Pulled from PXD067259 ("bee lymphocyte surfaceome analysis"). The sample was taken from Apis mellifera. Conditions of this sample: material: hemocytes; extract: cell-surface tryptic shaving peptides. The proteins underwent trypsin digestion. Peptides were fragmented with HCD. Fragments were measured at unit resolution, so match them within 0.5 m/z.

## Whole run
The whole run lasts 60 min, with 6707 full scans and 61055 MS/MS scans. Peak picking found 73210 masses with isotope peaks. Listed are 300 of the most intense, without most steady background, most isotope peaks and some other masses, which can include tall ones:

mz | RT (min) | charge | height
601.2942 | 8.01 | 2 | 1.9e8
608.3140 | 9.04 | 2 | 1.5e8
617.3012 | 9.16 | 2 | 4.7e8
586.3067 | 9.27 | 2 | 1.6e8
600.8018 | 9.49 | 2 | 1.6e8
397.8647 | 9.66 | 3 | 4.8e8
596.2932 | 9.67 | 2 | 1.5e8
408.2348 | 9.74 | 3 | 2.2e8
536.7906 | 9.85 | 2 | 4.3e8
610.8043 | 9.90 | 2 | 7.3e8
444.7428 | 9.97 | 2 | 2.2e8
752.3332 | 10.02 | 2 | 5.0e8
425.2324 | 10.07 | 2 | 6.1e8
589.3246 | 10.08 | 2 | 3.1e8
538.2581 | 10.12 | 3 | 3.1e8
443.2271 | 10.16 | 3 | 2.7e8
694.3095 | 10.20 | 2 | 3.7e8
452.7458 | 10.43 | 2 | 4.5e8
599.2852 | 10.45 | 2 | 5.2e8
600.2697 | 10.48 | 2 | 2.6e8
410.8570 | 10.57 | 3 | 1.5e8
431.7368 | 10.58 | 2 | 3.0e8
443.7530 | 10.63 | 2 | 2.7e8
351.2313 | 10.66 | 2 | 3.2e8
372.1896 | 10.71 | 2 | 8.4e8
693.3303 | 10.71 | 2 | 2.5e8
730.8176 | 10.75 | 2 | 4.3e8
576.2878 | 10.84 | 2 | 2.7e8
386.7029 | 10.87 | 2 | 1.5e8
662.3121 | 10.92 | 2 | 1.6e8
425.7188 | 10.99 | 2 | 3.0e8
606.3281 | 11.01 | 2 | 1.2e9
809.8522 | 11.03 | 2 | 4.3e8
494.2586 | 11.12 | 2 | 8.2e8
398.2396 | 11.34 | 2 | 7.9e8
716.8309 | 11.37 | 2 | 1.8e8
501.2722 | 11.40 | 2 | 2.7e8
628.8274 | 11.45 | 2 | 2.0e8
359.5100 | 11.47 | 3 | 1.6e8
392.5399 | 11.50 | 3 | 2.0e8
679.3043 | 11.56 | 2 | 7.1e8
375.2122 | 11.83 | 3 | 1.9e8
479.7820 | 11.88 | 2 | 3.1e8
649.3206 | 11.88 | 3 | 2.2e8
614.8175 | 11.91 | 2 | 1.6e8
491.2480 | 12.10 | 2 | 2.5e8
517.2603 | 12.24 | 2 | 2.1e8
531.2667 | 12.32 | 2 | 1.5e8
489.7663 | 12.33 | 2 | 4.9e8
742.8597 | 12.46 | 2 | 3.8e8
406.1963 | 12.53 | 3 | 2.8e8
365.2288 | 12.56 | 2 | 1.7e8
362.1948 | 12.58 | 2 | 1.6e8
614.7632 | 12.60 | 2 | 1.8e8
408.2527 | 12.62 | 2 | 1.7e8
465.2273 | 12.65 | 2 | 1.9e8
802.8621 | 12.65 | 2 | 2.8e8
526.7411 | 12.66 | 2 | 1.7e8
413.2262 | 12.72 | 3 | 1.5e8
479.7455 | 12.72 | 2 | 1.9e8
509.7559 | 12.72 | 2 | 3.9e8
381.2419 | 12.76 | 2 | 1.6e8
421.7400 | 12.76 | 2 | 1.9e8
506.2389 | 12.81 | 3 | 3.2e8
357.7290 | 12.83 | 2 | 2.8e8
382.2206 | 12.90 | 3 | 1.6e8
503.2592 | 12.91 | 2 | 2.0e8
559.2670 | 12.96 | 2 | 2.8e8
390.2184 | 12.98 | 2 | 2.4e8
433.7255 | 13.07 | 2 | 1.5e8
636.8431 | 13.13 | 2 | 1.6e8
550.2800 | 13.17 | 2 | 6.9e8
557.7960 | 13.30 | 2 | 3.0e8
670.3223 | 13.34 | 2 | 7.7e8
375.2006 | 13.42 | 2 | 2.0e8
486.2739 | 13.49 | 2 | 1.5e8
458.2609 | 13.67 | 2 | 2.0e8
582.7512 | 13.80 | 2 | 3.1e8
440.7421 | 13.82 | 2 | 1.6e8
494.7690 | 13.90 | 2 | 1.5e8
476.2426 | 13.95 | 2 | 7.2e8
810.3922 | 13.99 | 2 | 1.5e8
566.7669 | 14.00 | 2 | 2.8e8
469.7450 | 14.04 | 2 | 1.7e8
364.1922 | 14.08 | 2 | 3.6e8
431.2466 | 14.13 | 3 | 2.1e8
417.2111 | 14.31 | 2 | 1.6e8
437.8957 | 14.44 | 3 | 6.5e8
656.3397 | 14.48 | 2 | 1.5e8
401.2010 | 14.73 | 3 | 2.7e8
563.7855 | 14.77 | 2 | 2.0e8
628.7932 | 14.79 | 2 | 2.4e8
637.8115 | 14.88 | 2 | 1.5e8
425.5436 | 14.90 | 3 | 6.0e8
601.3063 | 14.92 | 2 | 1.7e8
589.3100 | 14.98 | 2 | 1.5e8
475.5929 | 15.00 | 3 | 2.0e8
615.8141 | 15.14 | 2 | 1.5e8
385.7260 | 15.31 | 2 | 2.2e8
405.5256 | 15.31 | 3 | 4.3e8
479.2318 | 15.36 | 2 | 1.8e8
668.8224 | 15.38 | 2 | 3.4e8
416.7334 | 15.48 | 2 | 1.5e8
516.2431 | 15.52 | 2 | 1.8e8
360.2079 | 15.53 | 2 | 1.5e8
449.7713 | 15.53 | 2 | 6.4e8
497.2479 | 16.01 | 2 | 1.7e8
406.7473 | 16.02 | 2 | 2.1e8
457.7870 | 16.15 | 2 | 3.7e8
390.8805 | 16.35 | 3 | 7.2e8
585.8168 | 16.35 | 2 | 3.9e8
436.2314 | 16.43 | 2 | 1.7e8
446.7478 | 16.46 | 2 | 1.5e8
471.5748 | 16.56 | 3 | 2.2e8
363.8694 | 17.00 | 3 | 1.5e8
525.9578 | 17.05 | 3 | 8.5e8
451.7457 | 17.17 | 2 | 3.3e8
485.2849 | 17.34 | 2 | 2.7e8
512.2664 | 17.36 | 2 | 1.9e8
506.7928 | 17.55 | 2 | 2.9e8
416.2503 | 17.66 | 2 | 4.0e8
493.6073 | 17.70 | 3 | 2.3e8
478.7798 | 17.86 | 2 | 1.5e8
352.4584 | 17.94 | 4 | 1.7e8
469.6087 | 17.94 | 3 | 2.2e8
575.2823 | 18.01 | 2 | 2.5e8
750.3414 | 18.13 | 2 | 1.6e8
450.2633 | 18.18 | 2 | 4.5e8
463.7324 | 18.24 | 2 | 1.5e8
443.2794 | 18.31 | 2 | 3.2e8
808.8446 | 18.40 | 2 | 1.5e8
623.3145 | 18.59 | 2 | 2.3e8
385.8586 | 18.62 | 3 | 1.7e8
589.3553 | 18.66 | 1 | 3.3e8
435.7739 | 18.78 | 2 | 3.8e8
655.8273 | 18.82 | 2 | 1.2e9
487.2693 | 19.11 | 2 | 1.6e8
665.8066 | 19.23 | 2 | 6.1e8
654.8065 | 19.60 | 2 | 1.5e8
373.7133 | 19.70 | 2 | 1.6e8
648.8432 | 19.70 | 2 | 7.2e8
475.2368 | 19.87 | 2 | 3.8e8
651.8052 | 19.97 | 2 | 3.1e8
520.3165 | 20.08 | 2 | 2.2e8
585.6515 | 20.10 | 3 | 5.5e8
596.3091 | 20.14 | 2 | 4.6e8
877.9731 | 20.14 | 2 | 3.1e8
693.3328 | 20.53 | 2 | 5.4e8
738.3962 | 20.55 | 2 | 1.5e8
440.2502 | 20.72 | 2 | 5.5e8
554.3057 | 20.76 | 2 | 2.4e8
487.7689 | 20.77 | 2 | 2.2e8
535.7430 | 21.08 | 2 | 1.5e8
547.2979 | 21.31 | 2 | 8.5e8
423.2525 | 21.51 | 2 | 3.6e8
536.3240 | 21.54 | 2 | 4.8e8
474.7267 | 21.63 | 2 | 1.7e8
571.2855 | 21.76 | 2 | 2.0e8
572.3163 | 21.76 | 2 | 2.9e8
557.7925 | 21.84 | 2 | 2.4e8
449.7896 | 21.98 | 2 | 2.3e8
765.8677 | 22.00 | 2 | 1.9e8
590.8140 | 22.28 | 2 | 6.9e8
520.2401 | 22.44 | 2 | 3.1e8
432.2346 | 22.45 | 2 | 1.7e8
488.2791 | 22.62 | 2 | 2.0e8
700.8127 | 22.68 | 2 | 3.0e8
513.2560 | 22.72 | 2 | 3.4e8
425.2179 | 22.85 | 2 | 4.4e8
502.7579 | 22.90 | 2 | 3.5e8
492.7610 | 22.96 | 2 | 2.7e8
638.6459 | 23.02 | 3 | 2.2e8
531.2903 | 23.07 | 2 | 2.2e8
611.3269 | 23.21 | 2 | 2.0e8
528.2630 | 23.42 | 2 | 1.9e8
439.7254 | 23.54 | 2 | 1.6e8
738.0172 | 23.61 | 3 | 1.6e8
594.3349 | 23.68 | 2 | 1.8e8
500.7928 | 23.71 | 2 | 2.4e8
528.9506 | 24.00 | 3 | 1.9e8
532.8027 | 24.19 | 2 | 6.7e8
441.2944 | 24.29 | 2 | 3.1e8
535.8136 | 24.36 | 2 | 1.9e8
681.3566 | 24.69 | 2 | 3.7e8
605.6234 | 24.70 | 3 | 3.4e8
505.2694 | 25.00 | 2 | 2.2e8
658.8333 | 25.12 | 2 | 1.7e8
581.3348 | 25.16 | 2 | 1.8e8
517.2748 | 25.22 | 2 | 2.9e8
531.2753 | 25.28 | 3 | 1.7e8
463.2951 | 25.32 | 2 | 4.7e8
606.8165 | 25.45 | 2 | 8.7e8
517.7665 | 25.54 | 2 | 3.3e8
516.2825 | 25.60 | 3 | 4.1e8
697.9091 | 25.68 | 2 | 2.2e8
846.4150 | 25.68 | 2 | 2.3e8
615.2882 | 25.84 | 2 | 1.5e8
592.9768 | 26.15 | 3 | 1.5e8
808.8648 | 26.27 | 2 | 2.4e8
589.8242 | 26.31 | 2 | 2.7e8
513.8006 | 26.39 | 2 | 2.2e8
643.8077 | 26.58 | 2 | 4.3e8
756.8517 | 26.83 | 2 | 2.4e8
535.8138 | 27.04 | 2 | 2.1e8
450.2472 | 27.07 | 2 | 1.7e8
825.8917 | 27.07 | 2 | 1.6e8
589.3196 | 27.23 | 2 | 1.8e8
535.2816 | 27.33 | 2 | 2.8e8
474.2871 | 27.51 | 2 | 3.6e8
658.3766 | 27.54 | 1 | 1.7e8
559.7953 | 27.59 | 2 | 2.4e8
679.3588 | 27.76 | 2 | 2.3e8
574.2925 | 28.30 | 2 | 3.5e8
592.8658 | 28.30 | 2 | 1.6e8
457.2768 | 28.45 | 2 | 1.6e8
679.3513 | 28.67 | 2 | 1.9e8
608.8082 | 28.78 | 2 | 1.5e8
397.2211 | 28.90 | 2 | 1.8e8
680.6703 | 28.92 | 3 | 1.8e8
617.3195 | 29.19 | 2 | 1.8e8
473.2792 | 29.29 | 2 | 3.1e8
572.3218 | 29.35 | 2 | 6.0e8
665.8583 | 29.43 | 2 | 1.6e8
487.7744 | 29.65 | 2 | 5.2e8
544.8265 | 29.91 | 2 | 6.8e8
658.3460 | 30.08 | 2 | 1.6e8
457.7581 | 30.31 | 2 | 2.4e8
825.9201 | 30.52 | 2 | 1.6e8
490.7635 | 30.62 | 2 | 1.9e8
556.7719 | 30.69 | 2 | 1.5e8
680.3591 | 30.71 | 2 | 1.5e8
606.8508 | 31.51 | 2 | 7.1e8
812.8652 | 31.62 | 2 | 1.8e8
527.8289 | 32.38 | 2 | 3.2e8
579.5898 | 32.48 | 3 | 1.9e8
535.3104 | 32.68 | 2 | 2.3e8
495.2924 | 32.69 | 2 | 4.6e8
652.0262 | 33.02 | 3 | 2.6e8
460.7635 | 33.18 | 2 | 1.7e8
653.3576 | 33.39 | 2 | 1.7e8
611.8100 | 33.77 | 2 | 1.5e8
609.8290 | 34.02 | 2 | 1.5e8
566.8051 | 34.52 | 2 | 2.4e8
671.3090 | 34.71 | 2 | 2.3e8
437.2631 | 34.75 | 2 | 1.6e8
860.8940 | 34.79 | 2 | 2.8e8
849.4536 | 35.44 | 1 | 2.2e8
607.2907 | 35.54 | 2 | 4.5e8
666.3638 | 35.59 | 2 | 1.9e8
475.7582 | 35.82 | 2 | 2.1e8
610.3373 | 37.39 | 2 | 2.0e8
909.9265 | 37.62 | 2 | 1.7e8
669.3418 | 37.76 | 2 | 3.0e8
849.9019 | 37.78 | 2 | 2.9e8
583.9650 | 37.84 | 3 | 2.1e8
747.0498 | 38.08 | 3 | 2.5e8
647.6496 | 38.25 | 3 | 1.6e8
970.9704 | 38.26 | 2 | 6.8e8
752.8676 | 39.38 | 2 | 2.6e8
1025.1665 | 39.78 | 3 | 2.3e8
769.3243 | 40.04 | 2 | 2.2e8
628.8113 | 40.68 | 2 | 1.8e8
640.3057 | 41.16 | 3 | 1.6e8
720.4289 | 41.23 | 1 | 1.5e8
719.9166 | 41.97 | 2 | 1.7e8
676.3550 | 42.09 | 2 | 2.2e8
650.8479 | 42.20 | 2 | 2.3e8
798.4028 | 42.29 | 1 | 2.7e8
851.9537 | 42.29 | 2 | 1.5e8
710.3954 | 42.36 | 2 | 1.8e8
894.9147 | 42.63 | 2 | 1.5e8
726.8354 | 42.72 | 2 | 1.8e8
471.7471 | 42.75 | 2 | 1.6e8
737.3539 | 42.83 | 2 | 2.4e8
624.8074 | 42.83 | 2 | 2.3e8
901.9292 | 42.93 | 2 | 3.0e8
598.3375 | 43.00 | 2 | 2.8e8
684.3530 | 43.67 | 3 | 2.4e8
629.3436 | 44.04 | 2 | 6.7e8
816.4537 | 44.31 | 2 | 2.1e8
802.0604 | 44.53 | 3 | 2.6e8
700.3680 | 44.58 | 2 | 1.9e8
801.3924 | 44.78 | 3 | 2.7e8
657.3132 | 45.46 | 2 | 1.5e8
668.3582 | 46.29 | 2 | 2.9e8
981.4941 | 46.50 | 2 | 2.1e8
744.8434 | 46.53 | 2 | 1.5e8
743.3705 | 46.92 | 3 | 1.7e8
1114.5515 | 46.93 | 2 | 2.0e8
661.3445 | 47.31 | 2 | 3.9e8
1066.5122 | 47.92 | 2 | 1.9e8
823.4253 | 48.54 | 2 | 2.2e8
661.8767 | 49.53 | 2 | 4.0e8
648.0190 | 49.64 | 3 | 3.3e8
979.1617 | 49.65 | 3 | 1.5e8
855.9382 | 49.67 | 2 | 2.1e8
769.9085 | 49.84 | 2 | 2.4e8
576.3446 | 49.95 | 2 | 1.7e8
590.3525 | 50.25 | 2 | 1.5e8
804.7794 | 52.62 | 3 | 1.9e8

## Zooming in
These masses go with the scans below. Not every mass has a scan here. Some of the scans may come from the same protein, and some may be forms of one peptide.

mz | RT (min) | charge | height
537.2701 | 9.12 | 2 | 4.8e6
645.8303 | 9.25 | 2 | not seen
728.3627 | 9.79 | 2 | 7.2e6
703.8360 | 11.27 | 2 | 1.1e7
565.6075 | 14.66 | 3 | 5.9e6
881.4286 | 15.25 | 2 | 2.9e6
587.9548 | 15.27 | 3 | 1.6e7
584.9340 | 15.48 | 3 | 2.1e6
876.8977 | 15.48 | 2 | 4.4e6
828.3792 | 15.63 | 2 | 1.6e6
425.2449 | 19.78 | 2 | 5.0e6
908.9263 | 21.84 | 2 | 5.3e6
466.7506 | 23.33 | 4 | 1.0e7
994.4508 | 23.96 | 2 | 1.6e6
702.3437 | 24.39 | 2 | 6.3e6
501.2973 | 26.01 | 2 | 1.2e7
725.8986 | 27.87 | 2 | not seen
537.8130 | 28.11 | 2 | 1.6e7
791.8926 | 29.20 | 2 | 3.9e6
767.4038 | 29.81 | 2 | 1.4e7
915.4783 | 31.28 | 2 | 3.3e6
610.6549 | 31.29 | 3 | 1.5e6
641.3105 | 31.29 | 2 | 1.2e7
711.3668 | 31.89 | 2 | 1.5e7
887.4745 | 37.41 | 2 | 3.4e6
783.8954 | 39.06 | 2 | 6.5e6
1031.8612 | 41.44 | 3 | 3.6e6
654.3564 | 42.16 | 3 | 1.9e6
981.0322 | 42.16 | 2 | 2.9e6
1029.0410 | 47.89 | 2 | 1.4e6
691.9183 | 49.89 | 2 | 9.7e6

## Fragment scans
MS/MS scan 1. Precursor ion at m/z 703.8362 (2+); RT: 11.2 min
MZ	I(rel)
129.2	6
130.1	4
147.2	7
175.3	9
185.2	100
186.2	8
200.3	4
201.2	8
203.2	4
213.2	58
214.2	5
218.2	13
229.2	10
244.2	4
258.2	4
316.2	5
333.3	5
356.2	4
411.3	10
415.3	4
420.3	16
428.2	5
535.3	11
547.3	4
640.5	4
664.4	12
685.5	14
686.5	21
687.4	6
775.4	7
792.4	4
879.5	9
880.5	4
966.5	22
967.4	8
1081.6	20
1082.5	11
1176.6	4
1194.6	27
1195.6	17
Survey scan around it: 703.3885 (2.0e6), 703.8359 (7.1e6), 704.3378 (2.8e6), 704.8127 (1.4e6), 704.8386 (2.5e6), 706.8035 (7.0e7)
Fragment assignments: 185.2 -> a2, 213.2 -> b2, 1194.6 -> y11, 966.5 -> y9, 1081.6 -> y10, 1195.6 -> y11 isotope, 420.3 -> y4, 218.2 -> y2, 664.4 -> y6, 1082.5 -> y10 isotope, 535.3 -> y5, 879.5 -> y8, 967.4 -> y9 isotope, 201.2 -> y2-NH3, 775.4 -> y7-NH3, 147.2 -> y1, 129.2 -> y1-H2O, 333.3 -> y3, 316.2 -> y3-NH3, 792.4 -> y7, 880.5 -> y8 isotope, 200.3 -> y2-H2O, 1176.6 -> y11-H2O
Proposed sequence: IVLDSSQEDSDAK
Certainty: 99%
Alternative assignments: none

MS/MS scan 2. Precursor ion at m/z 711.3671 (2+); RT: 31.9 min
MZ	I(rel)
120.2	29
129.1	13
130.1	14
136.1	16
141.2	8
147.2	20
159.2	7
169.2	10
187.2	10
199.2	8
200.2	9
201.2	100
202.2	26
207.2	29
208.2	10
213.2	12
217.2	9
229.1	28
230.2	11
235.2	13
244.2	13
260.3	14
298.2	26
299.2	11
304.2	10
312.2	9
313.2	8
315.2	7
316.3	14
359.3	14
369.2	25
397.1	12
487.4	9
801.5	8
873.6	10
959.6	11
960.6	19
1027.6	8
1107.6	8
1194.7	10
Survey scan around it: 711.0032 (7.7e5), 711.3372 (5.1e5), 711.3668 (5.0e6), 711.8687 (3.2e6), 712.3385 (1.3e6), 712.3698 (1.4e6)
Fragment assignments: 201.2 -> a2, 120.2 -> imm F, 229.1 -> b2, 298.2 -> b3-H2O, 147.2 -> y1, 260.3 -> y2, 316.3 -> b3, 359.3 -> y3, 130.1 -> y1-NH3, 129.1 -> y1-H2O, 959.6 -> y9, 487.4 -> y4, 801.5 -> y7
Proposed sequence: DISFSADQAQVLK
Certainty: 99%
Alternative assignments: none

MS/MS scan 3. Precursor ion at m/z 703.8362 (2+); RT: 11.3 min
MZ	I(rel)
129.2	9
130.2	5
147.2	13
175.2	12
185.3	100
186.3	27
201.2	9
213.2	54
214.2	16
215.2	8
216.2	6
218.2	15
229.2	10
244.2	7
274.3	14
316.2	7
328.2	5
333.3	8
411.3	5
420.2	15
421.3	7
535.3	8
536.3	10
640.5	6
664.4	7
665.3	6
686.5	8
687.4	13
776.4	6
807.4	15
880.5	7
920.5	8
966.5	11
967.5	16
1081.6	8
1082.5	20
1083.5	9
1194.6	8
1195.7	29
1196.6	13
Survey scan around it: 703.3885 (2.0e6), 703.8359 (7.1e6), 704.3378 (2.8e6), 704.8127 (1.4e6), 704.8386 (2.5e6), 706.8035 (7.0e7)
Same precursor as scan 1 and at about the same time. The peaks in common include that scan's y2, y3, y4, y5, y6, y9, y10 and y11.
Fragment assignments: 185.3 -> a2, 213.2 -> b2, 420.2 -> y4, 218.2 -> y2, 147.2 -> y1, 966.5 -> y9, 129.2 -> y1-H2O, 201.2 -> y2-NH3, 1081.6 -> y10, 1194.6 -> y11, 535.3 -> y5, 333.3 -> y3, 664.4 -> y6, 316.2 -> y3-NH3
Proposed sequence: IVLDSSQEDSDAK
Certainty: 99%
Alternative assignments: none

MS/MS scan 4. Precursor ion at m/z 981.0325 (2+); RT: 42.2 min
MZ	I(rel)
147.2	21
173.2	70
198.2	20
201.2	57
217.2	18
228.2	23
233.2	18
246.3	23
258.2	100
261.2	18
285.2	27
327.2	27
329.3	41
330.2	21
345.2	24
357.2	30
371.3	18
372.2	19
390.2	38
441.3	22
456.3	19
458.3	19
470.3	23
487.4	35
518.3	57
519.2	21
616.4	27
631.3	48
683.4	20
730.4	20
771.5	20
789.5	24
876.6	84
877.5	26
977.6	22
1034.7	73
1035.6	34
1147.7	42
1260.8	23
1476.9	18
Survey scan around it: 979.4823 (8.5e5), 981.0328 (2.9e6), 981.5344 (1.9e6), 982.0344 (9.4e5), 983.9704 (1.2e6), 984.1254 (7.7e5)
Fragment assignments: 258.2 -> b3, 876.6 -> y7, 1034.7 -> y9, 173.2 -> a2, 518.3 -> y9^2+, 201.2 -> b2, 631.3 -> y11^2+, 1147.7 -> y10, 329.3 -> a4, 487.4 -> y4, 1035.6 -> y9 isotope, 357.2 -> b4, 616.4 -> y5, 877.5 -> y7 isotope, 228.2 -> y2-H2O, 470.3 -> y4-NH3, 1260.8 -> y11, 246.3 -> y2, 977.6 -> y8, 147.2 -> y1, 683.4 -> b7-H2O, 1476.9 -> y13
Proposed sequence: SIGVQSEIIGTPYEQIVK
Certainty: 99%
Alternative assignments: none

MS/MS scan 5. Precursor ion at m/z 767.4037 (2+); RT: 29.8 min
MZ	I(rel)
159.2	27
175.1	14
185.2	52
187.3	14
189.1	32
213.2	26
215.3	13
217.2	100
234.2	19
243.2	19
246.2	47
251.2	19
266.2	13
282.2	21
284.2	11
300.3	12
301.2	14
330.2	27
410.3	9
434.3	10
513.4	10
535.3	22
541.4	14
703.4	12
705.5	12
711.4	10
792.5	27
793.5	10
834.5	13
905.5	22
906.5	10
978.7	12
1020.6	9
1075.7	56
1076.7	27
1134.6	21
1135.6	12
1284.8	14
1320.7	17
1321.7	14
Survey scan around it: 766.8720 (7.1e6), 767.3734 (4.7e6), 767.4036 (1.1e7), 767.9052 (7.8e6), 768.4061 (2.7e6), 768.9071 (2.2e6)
Fragment assignments: 217.2 -> b2, 1075.7 -> y11, 189.1 -> a2, 330.2 -> b3, 1076.7 -> y11 isotope, 792.5 -> y8, 535.3 -> y5, 234.2 -> y2, 978.7 -> y10, 705.5 -> y7, 793.5 -> y8 isotope, 434.3 -> y4
Proposed sequence: SEIEPSVSGITSISK
Certainty: 99%
Alternative assignments: none

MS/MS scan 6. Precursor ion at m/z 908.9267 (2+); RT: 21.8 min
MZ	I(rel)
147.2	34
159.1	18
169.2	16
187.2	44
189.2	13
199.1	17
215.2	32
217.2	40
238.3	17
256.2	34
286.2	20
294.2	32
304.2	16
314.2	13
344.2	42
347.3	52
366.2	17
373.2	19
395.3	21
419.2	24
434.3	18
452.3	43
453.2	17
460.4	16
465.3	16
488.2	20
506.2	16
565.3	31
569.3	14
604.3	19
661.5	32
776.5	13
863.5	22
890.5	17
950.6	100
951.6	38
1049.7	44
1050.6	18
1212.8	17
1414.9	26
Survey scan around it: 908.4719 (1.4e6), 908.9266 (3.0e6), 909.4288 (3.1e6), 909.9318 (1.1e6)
Fragment assignments: 950.6 -> y9, 347.3 -> y3, 187.2 -> b2, 1049.7 -> y10, 951.6 -> y9 isotope, 256.2 -> b3-H2O, 147.2 -> y1, 661.5 -> y6, 1414.9 -> y13, 863.5 -> y8, 159.1 -> a2, 1050.6 -> y10 isotope, 1212.8 -> y11, 169.2 -> b2-H2O, 460.4 -> y4, 776.5 -> y7
Proposed sequence: VSSESDYVSSDSNISIK
Certainty: 99%
Alternative assignments: none

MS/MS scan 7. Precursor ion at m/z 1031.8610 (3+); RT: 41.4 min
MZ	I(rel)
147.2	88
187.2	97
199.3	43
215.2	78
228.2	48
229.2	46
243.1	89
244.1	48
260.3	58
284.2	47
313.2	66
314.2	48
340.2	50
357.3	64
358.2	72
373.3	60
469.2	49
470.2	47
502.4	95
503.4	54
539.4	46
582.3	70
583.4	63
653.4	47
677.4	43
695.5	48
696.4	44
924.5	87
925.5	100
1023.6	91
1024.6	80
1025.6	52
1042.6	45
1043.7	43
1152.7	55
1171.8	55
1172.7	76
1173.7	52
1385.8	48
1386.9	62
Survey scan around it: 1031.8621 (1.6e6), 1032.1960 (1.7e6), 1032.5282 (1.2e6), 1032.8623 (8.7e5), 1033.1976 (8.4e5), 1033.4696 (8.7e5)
Fragment assignments: 187.2 -> a2, 502.4 -> y4, 1023.6 -> b9, 147.2 -> y1, 924.5 -> b8, 215.2 -> b2, 582.3 -> b5, 373.3 -> y3, 260.3 -> y2, 1171.8 -> y10, 695.5 -> b6, 1385.8 -> y12, 1042.6 -> y9, 677.4 -> b6-H2O
Proposed sequence: ITEHTINDVQNNESITIENAQNIELIK
Certainty: 90%
Alternative assignments: none

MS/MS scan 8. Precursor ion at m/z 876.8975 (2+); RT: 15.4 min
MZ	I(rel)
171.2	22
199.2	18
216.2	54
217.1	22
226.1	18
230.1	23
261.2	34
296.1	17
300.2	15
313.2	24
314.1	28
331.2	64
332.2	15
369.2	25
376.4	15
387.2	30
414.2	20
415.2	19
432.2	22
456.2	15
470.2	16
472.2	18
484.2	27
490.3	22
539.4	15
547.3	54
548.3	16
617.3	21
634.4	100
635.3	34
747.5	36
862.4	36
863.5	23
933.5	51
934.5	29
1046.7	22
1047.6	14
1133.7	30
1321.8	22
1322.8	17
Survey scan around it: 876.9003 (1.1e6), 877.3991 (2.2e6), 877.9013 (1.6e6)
Fragment assignments: 634.4 -> y6, 331.2 -> b3, 216.2 -> b2, 547.3 -> y5, 933.5 -> y9, 862.4 -> y8, 747.5 -> y7, 261.2 -> y2, 635.3 -> y6 isotope, 1133.7 -> y11, 934.5 -> y9 isotope, 314.1 -> b3-NH3, 313.2 -> b3-H2O, 863.5 -> y8 isotope, 1321.8 -> y13, 1046.7 -> y10, 490.3 -> y4, 432.2 -> b4, 617.3 -> y6-NH3, 414.2 -> b4-H2O, 472.2 -> y4-H2O, 199.2 -> b2-NH3, 1322.8 -> y13 isotope, 548.3 -> y5 isotope, 376.4 -> y3, 1047.6 -> y10 isotope
Proposed sequence: TNDTSTSLADISGNDNK
Certainty: 99%
Alternative assignments: none

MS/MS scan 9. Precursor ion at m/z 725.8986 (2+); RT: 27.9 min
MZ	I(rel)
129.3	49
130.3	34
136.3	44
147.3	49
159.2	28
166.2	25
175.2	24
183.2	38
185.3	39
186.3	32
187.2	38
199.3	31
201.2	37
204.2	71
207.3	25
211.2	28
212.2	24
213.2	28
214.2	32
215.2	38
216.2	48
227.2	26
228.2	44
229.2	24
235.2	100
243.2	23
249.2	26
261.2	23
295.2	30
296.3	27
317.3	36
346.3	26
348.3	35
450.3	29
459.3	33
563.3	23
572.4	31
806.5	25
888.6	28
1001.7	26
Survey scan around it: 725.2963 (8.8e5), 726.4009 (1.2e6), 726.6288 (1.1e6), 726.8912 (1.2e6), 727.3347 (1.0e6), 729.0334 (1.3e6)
Fragment assignments: 204.2 -> y2, 147.3 -> y1, 129.3 -> y1-H2O, 216.2 -> b2, 187.2 -> y2-NH3, 317.3 -> y3, 199.3 -> b2-NH3, 295.2 -> b3-H2O, 450.3 -> b4, 888.6 -> y8, 1001.7 -> y9, 563.3 -> b5
Proposed sequence: SQPHIITDELIGK
Certainty: 99%
Alternative assignments: none

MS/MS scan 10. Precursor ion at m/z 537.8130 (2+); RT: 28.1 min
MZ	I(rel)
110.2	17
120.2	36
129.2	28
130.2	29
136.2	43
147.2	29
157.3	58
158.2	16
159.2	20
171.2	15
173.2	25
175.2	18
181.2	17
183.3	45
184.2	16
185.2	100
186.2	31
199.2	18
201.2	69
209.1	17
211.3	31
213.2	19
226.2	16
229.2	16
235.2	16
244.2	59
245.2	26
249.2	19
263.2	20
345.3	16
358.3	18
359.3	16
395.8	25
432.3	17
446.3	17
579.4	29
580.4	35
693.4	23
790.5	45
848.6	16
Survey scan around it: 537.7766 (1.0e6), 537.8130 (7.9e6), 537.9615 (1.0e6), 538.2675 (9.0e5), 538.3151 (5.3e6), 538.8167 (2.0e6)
Fragment assignments: 185.2 -> b2, 244.2 -> y2, 157.3 -> a2, 120.2 -> imm F, 147.2 -> y1, 579.4 -> y5, 130.2 -> y1-NH3, 129.2 -> y1-H2O, 432.3 -> y4, 226.2 -> y2-H2O, 345.3 -> y3
Proposed sequence: IATPIFSTPK
Certainty: 99%
Alternative assignments: none

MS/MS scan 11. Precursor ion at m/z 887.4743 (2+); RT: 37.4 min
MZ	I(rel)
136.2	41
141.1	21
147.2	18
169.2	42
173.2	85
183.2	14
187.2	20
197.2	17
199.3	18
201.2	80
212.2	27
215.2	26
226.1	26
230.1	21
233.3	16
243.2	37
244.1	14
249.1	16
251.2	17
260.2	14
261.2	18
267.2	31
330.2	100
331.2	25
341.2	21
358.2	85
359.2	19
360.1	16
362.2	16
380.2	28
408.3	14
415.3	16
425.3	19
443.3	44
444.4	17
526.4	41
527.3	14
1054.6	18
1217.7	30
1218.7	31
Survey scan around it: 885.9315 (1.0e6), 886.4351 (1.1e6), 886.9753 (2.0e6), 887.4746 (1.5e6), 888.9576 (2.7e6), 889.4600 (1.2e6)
Fragment assignments: 330.2 -> b3, 173.2 -> a2, 201.2 -> b2, 443.3 -> b4, 136.2 -> imm Y, 526.4 -> y4, 243.2 -> y2-NH3, 1217.7 -> y10, 425.3 -> b4-H2O, 147.2 -> y1, 1054.6 -> y9, 444.4 -> b4 isotope, 415.3 -> a4, 183.2 -> b2-H2O, 527.3 -> y4 isotope, 260.2 -> y2
Proposed sequence: SIELIYDQTAIHEIK via the M+1 peak
Certainty: 99%
Alternative assignments: none

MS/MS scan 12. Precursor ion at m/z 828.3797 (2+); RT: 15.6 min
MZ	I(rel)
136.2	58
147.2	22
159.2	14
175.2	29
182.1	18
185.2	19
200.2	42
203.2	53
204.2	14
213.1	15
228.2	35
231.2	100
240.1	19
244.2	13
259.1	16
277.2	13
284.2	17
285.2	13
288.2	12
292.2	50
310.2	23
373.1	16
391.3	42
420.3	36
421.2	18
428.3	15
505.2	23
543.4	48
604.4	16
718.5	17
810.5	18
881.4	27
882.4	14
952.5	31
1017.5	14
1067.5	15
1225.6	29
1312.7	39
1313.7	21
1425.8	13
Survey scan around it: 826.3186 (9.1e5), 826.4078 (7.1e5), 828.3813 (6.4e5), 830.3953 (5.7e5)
Fragment assignments: 231.2 -> b2, 136.2 -> imm Y, 203.2 -> a2, 1312.7 -> y12, 952.5 -> y8, 1225.6 -> y11, 175.2 -> y1, 881.4 -> y7, 505.2 -> y4, 1313.7 -> y12 isotope, 718.5 -> y6, 604.4 -> y5, 1067.5 -> y9, 213.1 -> b2-H2O, 882.4 -> y7 isotope, 1425.8 -> y13
Proposed sequence: TELSGTDAYNVSNER
Certainty: 99%
Alternative assignments: none

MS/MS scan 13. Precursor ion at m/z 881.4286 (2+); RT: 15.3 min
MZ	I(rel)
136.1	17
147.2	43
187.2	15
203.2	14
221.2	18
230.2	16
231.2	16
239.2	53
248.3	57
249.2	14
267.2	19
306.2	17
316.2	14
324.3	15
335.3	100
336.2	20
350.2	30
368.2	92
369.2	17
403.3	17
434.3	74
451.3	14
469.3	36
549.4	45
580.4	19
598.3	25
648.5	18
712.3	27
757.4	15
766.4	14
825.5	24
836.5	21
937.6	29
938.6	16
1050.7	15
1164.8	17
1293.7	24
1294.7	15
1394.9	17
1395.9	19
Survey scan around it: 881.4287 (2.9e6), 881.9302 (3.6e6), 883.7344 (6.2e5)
Fragment assignments: 335.3 -> y3, 368.2 -> b3, 434.3 -> y4, 248.3 -> y2, 549.4 -> y5, 147.2 -> y1, 469.3 -> b4, 350.2 -> b3-H2O, 937.6 -> y9, 712.3 -> b6, 598.3 -> b5, 825.5 -> b7, 1293.7 -> y12, 836.5 -> y8, 580.4 -> b5-H2O, 648.5 -> y6, 1164.8 -> y11, 1394.9 -> y13, 369.2 -> b3 isotope, 230.2 -> y2-H2O, 938.6 -> y9 isotope, 231.2 -> b2, 757.4 -> y14-H2O^2+, 1294.7 -> y12 isotope, 1050.7 -> y10, 766.4 -> y14^2+, 451.3 -> b4-H2O, 203.2 -> a2
Proposed sequence: TEHTENLTSTVDVSTK
Certainty: 99%
Alternative assignments: none

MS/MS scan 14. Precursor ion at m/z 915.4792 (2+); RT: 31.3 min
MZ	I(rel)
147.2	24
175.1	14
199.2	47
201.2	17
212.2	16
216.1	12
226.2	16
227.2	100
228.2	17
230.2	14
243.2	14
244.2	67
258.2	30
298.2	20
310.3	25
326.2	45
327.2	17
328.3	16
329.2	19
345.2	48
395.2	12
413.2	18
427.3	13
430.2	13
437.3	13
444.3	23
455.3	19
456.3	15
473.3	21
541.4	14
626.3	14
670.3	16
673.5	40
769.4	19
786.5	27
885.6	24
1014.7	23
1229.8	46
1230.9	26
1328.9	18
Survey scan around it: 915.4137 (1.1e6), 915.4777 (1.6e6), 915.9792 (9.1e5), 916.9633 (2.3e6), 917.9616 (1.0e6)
Fragment assignments: 244.2 -> y2, 345.2 -> y3, 1229.8 -> y11, 673.5 -> y6, 258.2 -> b3-H2O, 786.5 -> y7, 1230.9 -> y11 isotope, 885.6 -> y8, 147.2 -> y1 or a2, 1014.7 -> y9, 473.3 -> y4, 455.3 -> y4-H2O, 1328.9 -> y12, 670.3 -> b7-H2O, 226.2 -> y2-H2O, 175.1 -> b2
Proposed sequence: SSTPEVSQEVISIQTPK
Certainty: 99%
Alternative assignments: none

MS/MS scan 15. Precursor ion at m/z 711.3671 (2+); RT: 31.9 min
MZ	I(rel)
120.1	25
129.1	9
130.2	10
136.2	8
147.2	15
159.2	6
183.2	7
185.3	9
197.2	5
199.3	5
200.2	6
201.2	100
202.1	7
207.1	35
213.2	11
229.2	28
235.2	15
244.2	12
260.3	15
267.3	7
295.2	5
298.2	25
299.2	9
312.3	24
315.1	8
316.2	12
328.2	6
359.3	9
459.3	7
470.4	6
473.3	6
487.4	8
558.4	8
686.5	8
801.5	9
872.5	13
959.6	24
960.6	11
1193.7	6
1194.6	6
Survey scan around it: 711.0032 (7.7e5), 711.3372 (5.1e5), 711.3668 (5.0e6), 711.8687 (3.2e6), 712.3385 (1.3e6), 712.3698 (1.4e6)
Same precursor as scan 2 and at about the same time. The peaks in common include that scan's b2, b3, y1, y2, y3, y4, y7 and y9.
Fragment assignments: 201.2 -> a2, 229.2 -> b2, 298.2 -> b3-H2O, 120.1 -> imm F, 959.6 -> y9, 147.2 -> y1, 260.3 -> y2, 872.5 -> y8, 316.2 -> b3, 960.6 -> y9 isotope, 130.2 -> y1-NH3, 129.1 -> y1-H2O, 359.3 -> y3, 801.5 -> y7, 558.4 -> y5, 487.4 -> y4, 686.5 -> y6, 1193.7 -> y11, 470.4 -> y4-NH3
Proposed sequence: DISFSADQAQVLK
Certainty: 99%
Alternative assignments: none

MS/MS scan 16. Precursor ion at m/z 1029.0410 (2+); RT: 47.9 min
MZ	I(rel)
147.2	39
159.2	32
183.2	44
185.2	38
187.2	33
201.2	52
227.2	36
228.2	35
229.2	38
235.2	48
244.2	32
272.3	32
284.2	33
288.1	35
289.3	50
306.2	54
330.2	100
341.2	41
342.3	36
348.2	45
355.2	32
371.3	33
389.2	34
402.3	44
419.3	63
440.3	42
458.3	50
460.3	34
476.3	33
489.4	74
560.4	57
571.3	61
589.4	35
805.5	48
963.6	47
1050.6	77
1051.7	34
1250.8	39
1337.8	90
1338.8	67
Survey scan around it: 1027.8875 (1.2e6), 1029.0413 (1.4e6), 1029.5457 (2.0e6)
Fragment assignments: 330.2 -> b3-H2O, 1337.8 -> y15, 1050.6 -> y12, 489.4 -> y5, 1338.8 -> y15 isotope, 419.3 -> b4, 560.4 -> y6, 201.2 -> b2, 289.3 -> y3, 805.5 -> y9, 963.6 -> y11, 348.2 -> b3, 402.3 -> y4, 183.2 -> b2-H2O, 1250.8 -> y14, 147.2 -> y1, 589.4 -> b6-H2O, 1051.7 -> y12 isotope
Proposed sequence: LSFASTISSLSSASSAASLAAK
Certainty: 99%
Alternative assignments: none

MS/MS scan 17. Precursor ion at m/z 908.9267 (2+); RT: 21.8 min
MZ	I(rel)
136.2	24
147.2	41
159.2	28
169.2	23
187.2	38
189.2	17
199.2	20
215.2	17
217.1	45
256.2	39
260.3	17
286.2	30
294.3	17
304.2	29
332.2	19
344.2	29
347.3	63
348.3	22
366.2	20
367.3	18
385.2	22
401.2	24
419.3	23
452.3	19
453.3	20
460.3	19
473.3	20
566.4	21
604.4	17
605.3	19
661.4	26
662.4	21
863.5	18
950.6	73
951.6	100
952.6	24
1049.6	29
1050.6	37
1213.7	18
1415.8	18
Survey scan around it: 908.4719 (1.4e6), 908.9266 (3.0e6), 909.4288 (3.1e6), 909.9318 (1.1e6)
Same precursor as scan 6 and at about the same time. The peaks in common include scan 6's b2, y1, y3, y4, y6, y8, y9 and y10.
Fragment assignments: 950.6 -> y9, 347.3 -> y3, 147.2 -> y1, 256.2 -> b3-H2O, 187.2 -> b2, 1049.6 -> y10, 159.2 -> a2, 661.4 -> y6, 136.2 -> imm Y, 169.2 -> b2-H2O, 385.2 -> b4-H2O, 473.3 -> b5-NH3, 460.3 -> y4, 605.3 -> b6, 863.5 -> y8, 260.3 -> y2
Proposed sequence: VSSESDYVSSDSNISIK
Certainty: 99%
Alternative assignments: none

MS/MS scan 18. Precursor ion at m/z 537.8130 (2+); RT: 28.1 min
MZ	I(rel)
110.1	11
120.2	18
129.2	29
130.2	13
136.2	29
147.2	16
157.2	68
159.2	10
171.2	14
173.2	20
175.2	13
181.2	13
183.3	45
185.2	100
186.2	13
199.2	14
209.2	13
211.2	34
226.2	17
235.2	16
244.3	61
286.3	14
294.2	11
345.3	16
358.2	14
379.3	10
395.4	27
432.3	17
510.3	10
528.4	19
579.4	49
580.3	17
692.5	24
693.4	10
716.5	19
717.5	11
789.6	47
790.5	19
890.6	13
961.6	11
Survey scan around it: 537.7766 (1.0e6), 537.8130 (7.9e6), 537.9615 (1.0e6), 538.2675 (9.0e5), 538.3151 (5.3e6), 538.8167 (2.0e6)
Same precursor as scan 10 and at about the same time. Recurring here: that scan's b2, y1, y2, y3, y4 and y5.
Fragment assignments: 185.2 -> b2, 157.2 -> a2, 244.3 -> y2, 579.4 -> y5, 789.6 -> y7, 129.2 -> y1-H2O, 395.4 -> y7^2+, 692.5 -> y6, 790.5 -> y7 isotope, 120.2 -> imm F, 580.3 -> y5 isotope, 226.2 -> y2-H2O, 432.3 -> y4, 147.2 -> y1, 345.3 -> y3, 286.3 -> b3, 890.6 -> y8, 961.6 -> y9, 693.4 -> y6 isotope
Proposed sequence: IATPIFSTPK
Certainty: 99%
Alternative assignments: none

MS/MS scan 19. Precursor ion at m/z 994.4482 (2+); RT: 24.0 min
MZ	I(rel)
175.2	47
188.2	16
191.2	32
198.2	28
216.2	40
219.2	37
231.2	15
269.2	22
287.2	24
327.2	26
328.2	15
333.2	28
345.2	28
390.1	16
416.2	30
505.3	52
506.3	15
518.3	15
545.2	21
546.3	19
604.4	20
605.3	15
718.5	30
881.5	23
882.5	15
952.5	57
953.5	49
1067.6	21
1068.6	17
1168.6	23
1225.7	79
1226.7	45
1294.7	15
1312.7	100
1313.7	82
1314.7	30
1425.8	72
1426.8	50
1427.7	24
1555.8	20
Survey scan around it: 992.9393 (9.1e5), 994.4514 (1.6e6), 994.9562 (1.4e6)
Against scan 12, the neutral mass is about 332.14 Da heavier. Shared peaks include scan 12's y5, y6, y7, y8, y9, y11, y12 and y13.
Fragment assignments: 1312.7 -> y12, 1313.7 -> y12 isotope, 1225.7 -> y11, 1425.8 -> y13, 952.5 -> y8, 505.3 -> y4, 1426.8 -> y13 isotope, 175.2 -> y1, 1226.7 -> y11 isotope, 219.2 -> b2, 191.2 -> a2, 416.2 -> b4-H2O, 718.5 -> y6, 333.2 -> b3, 287.2 -> y2-NH3, 881.5 -> y7, 1168.6 -> y10, 1067.6 -> y9, 545.2 -> b5-H2O, 604.4 -> y5, 1068.6 -> y9 isotope, 506.3 -> y4 isotope, 882.5 -> y7 isotope, 1294.7 -> y12-H2O
Proposed sequence: FANTELSGTDAYNVSNER
Certainty: 99%
Alternative assignments: none

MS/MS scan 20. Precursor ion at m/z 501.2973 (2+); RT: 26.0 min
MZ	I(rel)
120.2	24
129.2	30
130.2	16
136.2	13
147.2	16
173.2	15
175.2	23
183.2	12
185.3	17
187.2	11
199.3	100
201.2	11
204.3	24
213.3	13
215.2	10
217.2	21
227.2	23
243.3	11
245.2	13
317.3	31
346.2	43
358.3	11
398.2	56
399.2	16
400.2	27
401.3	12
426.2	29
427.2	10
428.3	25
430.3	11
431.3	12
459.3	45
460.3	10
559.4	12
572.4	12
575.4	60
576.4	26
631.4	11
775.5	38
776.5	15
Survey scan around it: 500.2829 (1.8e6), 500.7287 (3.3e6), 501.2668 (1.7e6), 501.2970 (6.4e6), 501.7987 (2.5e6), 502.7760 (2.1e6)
Compared with scan 9, the neutral mass is about 449.20 Da lighter. The peaks in common include scan 9's y1, y2 and y3.
Fragment assignments: 199.3 -> a2, 775.5 -> y7, 317.3 -> y3, 129.2 -> y1-H2O, 204.3 -> y2, 227.2 -> b2, 147.2 -> y1, 776.5 -> y7 isotope, 572.4 -> b5, 559.4 -> y5, 430.3 -> y4
Proposed sequence: IITDELIGK
Certainty: 99%
Alternative assignments: none

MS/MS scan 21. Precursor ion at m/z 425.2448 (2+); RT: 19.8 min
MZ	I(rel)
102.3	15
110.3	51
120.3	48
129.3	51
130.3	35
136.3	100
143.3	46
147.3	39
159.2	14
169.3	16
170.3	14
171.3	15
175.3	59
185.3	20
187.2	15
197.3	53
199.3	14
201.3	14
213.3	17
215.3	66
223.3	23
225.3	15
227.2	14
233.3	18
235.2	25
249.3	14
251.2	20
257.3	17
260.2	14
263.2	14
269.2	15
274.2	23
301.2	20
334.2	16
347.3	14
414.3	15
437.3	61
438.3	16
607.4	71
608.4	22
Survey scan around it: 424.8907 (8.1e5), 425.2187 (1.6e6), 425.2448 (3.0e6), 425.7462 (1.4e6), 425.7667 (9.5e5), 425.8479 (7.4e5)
Fragment assignments: 136.3 -> imm Y, 607.4 -> y5, 215.3 -> a2, 437.3 -> y3, 175.3 -> y1, 274.2 -> y2, 608.4 -> y5 isotope, 257.3 -> y2-NH3, 438.3 -> y3 isotope, 225.3 -> b2-H2O
Proposed sequence: EIGIYVR
Certainty: 65%
Alternative assignments: something unlisted [35%]

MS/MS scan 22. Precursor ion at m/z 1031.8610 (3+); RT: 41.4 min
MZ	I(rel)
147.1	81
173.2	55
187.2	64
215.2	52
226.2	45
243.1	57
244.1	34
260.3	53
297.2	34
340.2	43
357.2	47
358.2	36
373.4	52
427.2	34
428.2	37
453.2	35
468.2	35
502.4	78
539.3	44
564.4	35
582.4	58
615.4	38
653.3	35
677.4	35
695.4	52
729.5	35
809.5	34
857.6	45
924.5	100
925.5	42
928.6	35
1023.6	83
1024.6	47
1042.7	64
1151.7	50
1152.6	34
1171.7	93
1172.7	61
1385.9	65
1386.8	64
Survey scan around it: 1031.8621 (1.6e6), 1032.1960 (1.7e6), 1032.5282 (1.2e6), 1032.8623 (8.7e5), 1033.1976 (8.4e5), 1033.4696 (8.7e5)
Same precursor as scan 7 and at about the same time. The peaks in common include scan 7's b9, y1, y2, y3, y4, y9, y10 and y12.
Fragment assignments: 924.5 -> b8, 1171.7 -> y10, 1023.6 -> b9, 147.1 -> y1, 502.4 -> y4, 1385.9 -> y12, 1042.7 -> y9, 1386.8 -> y12 isotope, 187.2 -> a2, 1172.7 -> y10 isotope, 582.4 -> b5, 260.3 -> y2, 215.2 -> b2, 373.4 -> y3, 695.4 -> b6, 1151.7 -> b10, 1024.6 -> b9 isotope, 857.6 -> y7, 925.5 -> b8 isotope, 615.4 -> y5, 928.6 -> y8, 677.4 -> b6-H2O, 564.4 -> b5-H2O, 729.5 -> y6, 809.5 -> b7, 1152.6 -> b10 isotope
Proposed sequence: ITEHTINDVQNNESITIENAQNIELIK
Certainty: 98%
Alternative assignments: none

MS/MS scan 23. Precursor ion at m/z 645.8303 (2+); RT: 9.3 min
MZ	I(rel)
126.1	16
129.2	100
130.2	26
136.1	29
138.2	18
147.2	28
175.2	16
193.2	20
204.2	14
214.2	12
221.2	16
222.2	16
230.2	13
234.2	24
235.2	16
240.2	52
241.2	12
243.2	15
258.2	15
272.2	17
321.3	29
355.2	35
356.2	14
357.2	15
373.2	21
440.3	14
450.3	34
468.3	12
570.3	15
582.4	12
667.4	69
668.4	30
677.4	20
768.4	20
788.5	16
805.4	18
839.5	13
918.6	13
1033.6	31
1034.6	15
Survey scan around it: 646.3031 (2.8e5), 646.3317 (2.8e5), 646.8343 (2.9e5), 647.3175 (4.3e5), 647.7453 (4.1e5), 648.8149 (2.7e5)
Fragment assignments: 129.2 -> y1-H2O, 240.2 -> b2-H2O, 355.2 -> b3-H2O, 450.3 -> y4, 1033.6 -> y9, 321.3 -> y3, 147.2 -> y1, 234.2 -> y2, 373.2 -> b3, 677.4 -> y6, 805.4 -> y7, 1034.6 -> y9 isotope, 258.2 -> b2, 918.6 -> y8, 230.2 -> a2, 468.3 -> b4-H2O
Proposed sequence: EKDIQNIESSK
Certainty: 99%
Alternative assignments: none

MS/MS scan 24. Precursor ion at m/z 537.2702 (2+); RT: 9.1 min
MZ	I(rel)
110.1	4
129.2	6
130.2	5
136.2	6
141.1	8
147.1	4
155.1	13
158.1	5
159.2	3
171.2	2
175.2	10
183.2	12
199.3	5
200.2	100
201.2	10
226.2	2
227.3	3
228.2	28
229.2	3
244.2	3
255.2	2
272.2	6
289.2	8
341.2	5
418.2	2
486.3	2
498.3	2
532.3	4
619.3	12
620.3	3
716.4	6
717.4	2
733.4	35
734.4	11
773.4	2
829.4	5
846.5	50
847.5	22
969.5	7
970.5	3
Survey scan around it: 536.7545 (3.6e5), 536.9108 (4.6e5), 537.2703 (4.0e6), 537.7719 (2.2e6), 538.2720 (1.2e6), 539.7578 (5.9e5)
Fragment assignments: 200.2 -> a2, 846.5 -> y7, 733.4 -> y6, 228.2 -> b2, 847.5 -> y7 isotope, 619.3 -> y5, 734.4 -> y6 isotope, 175.2 -> y1, 289.2 -> y2, 716.4 -> y6-NH3, 272.2 -> y2-NH3, 829.4 -> y7-NH3, 341.2 -> b3, 158.1 -> y1-NH3, 532.3 -> y4, 620.3 -> y5 isotope, 717.4 -> y6-NH3 isotope, 418.2 -> y3
Proposed sequence: NIINSNENR
Certainty: 99%
Alternative assignments: none

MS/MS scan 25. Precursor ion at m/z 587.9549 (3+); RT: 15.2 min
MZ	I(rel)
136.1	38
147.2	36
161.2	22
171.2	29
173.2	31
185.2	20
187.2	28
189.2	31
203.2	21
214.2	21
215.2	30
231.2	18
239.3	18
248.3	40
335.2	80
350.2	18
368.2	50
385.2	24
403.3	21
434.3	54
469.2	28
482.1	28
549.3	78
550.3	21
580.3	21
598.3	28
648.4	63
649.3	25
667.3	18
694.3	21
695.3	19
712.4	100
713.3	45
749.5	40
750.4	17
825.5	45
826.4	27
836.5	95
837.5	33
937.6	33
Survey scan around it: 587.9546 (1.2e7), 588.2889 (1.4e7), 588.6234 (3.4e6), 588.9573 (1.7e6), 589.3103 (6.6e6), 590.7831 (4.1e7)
The same neutral mass as scan 13, at another charge and at about the same time. Shared peaks include that scan's y1, y2, y3, y4, y5, y6, y8 and y9.
Fragment assignments: 712.4 -> b6, 836.5 -> y8, 335.2 -> y3, 549.3 -> y5, 648.4 -> y6, 434.3 -> y4, 368.2 -> b3, 713.3 -> b6 isotope, 825.5 -> b7, 749.5 -> y7, 248.3 -> y2, 147.2 -> y1, 937.6 -> y9, 837.5 -> y8 isotope, 598.3 -> b5, 469.2 -> b4, 826.4 -> b7 isotope, 649.3 -> y6 isotope, 550.3 -> y5 isotope, 694.3 -> b6-H2O, 203.2 -> a2, 580.3 -> b5-H2O, 231.2 -> b2, 350.2 -> b3-H2O, 750.4 -> y7 isotope
Proposed sequence: TEHTENLTSTVDVSTK
Certainty: 99%
Alternative assignments: none

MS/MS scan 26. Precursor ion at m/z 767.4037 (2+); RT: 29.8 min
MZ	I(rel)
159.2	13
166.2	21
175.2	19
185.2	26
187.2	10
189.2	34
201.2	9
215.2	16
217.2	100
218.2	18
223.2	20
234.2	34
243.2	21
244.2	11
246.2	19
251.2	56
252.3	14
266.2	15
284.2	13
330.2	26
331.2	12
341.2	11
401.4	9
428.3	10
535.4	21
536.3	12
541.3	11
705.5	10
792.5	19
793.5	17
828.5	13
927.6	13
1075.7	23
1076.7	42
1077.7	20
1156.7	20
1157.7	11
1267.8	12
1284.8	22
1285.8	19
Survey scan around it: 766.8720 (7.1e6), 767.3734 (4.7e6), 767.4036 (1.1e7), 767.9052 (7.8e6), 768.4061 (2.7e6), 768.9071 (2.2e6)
The same precursor as scan 5 and at about the same time. The peaks in common include scan 5's b2, b3, y2, y5, y7, y8 and y11.
Fragment assignments: 217.2 -> b2, 189.2 -> a2, 234.2 -> y2, 330.2 -> b3, 1075.7 -> y11, 535.4 -> y5, 792.5 -> y8, 705.5 -> y7
Proposed sequence: SEIEPSVSGITSISK
Certainty: 99%
Alternative assignments: none

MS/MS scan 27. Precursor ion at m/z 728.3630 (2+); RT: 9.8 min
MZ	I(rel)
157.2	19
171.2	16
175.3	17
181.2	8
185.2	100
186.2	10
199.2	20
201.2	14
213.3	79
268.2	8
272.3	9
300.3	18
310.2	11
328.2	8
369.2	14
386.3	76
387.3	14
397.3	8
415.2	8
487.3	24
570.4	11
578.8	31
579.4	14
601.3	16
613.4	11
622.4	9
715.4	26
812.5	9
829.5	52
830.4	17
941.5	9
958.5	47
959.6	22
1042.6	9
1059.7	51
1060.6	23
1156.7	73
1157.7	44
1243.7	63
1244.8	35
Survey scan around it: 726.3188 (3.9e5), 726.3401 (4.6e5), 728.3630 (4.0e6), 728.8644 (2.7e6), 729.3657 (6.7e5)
Fragment assignments: 185.2 -> a2, 213.3 -> b2, 386.3 -> y3, 1156.7 -> y10, 1243.7 -> y11, 829.5 -> y7, 1059.7 -> y9, 958.5 -> y8, 1157.7 -> y10 isotope, 1244.8 -> y11 isotope, 578.8 -> y10^2+, 715.4 -> y6, 487.3 -> y4, 1060.6 -> y9 isotope, 959.6 -> y8 isotope, 157.2 -> y1-H2O, 300.3 -> b3, 830.4 -> y7 isotope, 175.3 -> y1, 601.3 -> y5, 387.3 -> y3 isotope, 369.2 -> y3-NH3 or a4, 613.4 -> y11-H2O^2+, 1042.6 -> y9-NH3 or a10, 272.3 -> a3, 622.4 -> y11^2+, 941.5 -> y8-NH3, 812.5 -> y7-NH3, 415.2 -> y7^2+, 397.3 -> b4
Proposed sequence: VLSPTENNNTPNR
Certainty: 99%
Alternative assignments: none

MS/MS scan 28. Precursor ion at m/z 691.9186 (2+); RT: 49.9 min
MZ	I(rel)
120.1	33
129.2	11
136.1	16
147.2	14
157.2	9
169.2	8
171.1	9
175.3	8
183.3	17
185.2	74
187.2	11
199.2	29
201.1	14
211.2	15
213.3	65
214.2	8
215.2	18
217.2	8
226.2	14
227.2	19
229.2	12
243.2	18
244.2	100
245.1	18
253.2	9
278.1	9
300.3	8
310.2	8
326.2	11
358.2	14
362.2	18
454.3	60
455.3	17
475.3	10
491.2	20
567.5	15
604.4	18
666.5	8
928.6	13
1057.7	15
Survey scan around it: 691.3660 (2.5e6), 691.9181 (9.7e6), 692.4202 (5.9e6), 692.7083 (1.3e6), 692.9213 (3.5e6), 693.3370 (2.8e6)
Fragment assignments: 244.2 -> y2, 185.2 -> a2, 213.3 -> b2, 454.3 -> y4, 120.1 -> imm F, 227.2 -> y2-NH3, 455.3 -> b4, 567.5 -> y5, 1057.7 -> y9, 226.2 -> y2-H2O, 147.2 -> y1, 928.6 -> y8, 326.2 -> b3, 129.2 -> y1-H2O, 666.5 -> y6
Proposed sequence: VLIEDFVIPIPK
Certainty: 99%
Alternative assignments: none

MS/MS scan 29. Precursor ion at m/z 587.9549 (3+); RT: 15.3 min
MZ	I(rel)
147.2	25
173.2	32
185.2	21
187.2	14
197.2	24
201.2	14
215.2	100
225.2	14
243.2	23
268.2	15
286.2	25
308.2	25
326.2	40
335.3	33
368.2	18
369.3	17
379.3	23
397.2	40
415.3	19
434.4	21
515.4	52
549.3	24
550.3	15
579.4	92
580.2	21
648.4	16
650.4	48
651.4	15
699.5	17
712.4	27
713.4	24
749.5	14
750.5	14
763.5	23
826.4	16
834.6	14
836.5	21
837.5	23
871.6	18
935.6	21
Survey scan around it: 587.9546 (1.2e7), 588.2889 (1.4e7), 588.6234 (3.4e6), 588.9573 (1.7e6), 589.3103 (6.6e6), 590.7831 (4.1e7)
Same precursor as scan 25 and at about the same time. Recurring here: scan 25's b6, y1, y3, y4, y5, y6, y7 and y8.
Fragment assignments: 335.3 -> y3, 712.4 -> b6, 147.2 -> y1, 549.3 -> y5, 836.5 -> y8, 434.4 -> y4, 368.2 -> b3, 648.4 -> y6, 749.5 -> y7
Proposed sequence: TEHTENLTSTVDVSTK
Certainty: 99%
Alternative assignments: none

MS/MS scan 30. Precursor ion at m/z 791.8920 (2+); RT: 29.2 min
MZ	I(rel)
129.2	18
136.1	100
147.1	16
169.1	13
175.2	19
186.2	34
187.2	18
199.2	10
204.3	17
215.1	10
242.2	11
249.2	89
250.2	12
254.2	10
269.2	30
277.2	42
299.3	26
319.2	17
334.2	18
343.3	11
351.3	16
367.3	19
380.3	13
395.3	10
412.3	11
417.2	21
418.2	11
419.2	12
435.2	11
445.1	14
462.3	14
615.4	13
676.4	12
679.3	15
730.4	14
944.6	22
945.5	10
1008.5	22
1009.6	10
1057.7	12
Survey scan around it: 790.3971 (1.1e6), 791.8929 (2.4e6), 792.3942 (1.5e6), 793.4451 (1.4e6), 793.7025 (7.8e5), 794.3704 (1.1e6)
Fragment assignments: 249.2 -> a2, 277.2 -> b2, 186.2 -> y2-H2O, 1008.5 -> y9, 129.2 -> y1-H2O, 334.2 -> b3, 319.2 -> y3, 204.3 -> y2, 147.1 -> y1, 679.3 -> y6, 445.1 -> b4-NH3, 462.3 -> b4, 676.4 -> b6, 1009.6 -> y9 isotope
Proposed sequence: YLGQITLDNM[+15.9949]VDGK
Certainty: 99%
Alternative assignments: none

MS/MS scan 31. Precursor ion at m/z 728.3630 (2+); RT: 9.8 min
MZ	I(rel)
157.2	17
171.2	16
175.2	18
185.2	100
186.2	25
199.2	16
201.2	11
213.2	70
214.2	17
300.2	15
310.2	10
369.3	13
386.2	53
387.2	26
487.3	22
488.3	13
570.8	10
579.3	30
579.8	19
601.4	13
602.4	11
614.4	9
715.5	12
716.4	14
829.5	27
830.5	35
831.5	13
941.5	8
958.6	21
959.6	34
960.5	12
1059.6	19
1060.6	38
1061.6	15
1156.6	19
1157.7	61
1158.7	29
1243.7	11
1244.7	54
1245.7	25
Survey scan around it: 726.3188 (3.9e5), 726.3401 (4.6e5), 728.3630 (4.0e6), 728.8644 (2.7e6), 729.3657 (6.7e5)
Same precursor as scan 27 and at about the same time. Shared peaks include that scan's y4, y5, y6, y7, y8, y9, y10 and y11.
Fragment assignments: 185.2 -> a2, 213.2 -> b2, 386.2 -> y3, 829.5 -> y7, 487.3 -> y4, 958.6 -> y8, 1156.6 -> y10, 1059.6 -> y9, 175.2 -> y1, 157.2 -> y1-H2O, 300.2 -> b3, 601.4 -> y5, 369.3 -> y3-NH3 or a4, 715.5 -> y6, 1243.7 -> y11, 941.5 -> y8-NH3 or a9
Proposed sequence: VLSPTENNNTPNR
Certainty: 99%
Alternative assignments: none

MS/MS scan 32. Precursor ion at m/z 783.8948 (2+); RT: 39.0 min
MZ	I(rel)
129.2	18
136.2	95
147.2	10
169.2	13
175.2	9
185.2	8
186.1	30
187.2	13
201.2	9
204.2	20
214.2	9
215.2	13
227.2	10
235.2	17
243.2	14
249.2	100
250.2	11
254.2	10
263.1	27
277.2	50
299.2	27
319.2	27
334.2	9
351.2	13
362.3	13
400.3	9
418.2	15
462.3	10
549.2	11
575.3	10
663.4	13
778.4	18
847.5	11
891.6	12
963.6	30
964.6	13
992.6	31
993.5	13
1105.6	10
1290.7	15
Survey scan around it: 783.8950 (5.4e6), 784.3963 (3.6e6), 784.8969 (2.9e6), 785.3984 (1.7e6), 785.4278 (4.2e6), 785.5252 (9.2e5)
Against scan 30, the neutral mass is about 15.99 Da lighter. Shared peaks include that scan's b2, b3, b4, y1, y2 and y3. Moved by the same mass: that scan's y6 to 663.4, y9 to 992.6.
Fragment assignments: 249.2 -> a2, 277.2 -> b2, 992.6 -> y9, 186.1 -> y2-H2O, 319.2 -> y3, 204.2 -> y2, 129.2 -> y1-H2O, 778.4 -> y7, 1290.7 -> y12, 418.2 -> y4, 663.4 -> y6, 993.5 -> y9 isotope, 891.6 -> y8, 549.2 -> y5, 147.2 -> y1, 1105.6 -> y10, 575.3 -> b5, 462.3 -> b4, 400.3 -> y4-H2O, 334.2 -> b3
Proposed sequence: YLGQITLDNMVDGK
Certainty: 99%
Alternative assignments: none

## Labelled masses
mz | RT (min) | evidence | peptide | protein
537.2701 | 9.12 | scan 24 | NIINSNENR | Restin homolog (A0A7M7GAZ3)
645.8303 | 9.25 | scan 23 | EKDIQNIESSK | Restin homolog (A0A7M7GAZ3)
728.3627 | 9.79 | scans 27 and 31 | VLSPTENNNTPNR | Restin homolog (A0A7M7GAZ3)
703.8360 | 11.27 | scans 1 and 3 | IVLDSSQEDSDAK | Restin homolog (A0A7M7GAZ3)
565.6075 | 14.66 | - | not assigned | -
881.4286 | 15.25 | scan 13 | TEHTENLTSTVDVSTK | Restin homolog (A0A7M7GAZ3)
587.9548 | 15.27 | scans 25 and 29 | TEHTENLTSTVDVSTK | Restin homolog (A0A7M7GAZ3)
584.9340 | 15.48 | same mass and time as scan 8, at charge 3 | TNDTSTSLADISGNDNK | Restin homolog (A0A7M7GAZ3)
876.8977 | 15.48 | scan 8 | TNDTSTSLADISGNDNK | Restin homolog (A0A7M7GAZ3)
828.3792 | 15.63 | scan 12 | TELSGTDAYNVSNER | Restin homolog (A0A7M7GAZ3)
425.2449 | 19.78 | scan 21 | EIGIYVR (uncertain) | Restin homolog (A0A7M7GAZ3), if the peptide is right
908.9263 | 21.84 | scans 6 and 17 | VSSESDYVSSDSNISIK | Restin homolog (A0A7M7GAZ3)
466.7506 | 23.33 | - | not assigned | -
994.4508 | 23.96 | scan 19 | FANTELSGTDAYNVSNER | Restin homolog (A0A7M7GAZ3)
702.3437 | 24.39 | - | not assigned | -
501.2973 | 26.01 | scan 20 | IITDELIGK | Restin homolog (A0A7M7GAZ3)
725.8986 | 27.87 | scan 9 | SQPHIITDELIGK | Restin homolog (A0A7M7GAZ3)
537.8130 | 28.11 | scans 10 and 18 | IATPIFSTPK | Restin homolog (A0A7M7GAZ3)
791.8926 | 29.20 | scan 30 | YLGQITLDNM[+15.9949]VDGK | Restin homolog (A0A7M7GAZ3)
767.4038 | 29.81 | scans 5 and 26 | SEIEPSVSGITSISK | Restin homolog (A0A7M7GAZ3)
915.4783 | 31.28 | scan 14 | SSTPEVSQEVISIQTPK | Restin homolog (A0A7M7GAZ3)
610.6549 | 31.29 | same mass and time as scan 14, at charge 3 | SSTPEVSQEVISIQTPK | Restin homolog (A0A7M7GAZ3)
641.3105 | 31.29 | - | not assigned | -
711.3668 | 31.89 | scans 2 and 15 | DISFSADQAQVLK | Restin homolog (A0A7M7GAZ3)
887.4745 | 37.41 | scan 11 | SIELIYDQTAIHEIK via the M+1 peak | Restin homolog (A0A7M7GAZ3)
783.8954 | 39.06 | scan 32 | YLGQITLDNMVDGK | Restin homolog (A0A7M7GAZ3)
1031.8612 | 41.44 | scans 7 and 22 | ITEHTINDVQNNESITIENAQNIELIK | Restin homolog (A0A7M7GAZ3)
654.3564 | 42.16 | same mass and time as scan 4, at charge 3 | SIGVQSEIIGTPYEQIVK | Restin homolog (A0A7M7GAZ3)
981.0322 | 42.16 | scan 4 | SIGVQSEIIGTPYEQIVK | Restin homolog (A0A7M7GAZ3)
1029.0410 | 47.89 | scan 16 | LSFASTISSLSSASSAASLAAK | Restin homolog (A0A7M7GAZ3)
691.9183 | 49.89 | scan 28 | VLIEDFVIPIPK | Restin homolog (A0A7M7GAZ3)

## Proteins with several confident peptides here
- Scans 1, 2, 3, 4, 5, 6, 7, 8, 9, 10, 11, 12, 13, 14, 15, 16, 17, 18, 19, 20, 22, 23, 24, 25, 26, 27, 28, 29, 30, 31 and 32: 21 peptides of Restin homolog (LOC100576717, A0A7M7GAZ3). These scans cover residues 87-124, 308-316, 416-430, 446-458, 649-665, 686-707, 766-783, 793-809, 840-852, 857-885, 920-931, 982-994, 1010-1023, 1029-1038, 1049-1063, 1068-1084 and 1089-1106 of its 1389 residues. Scan 21 may belong here too.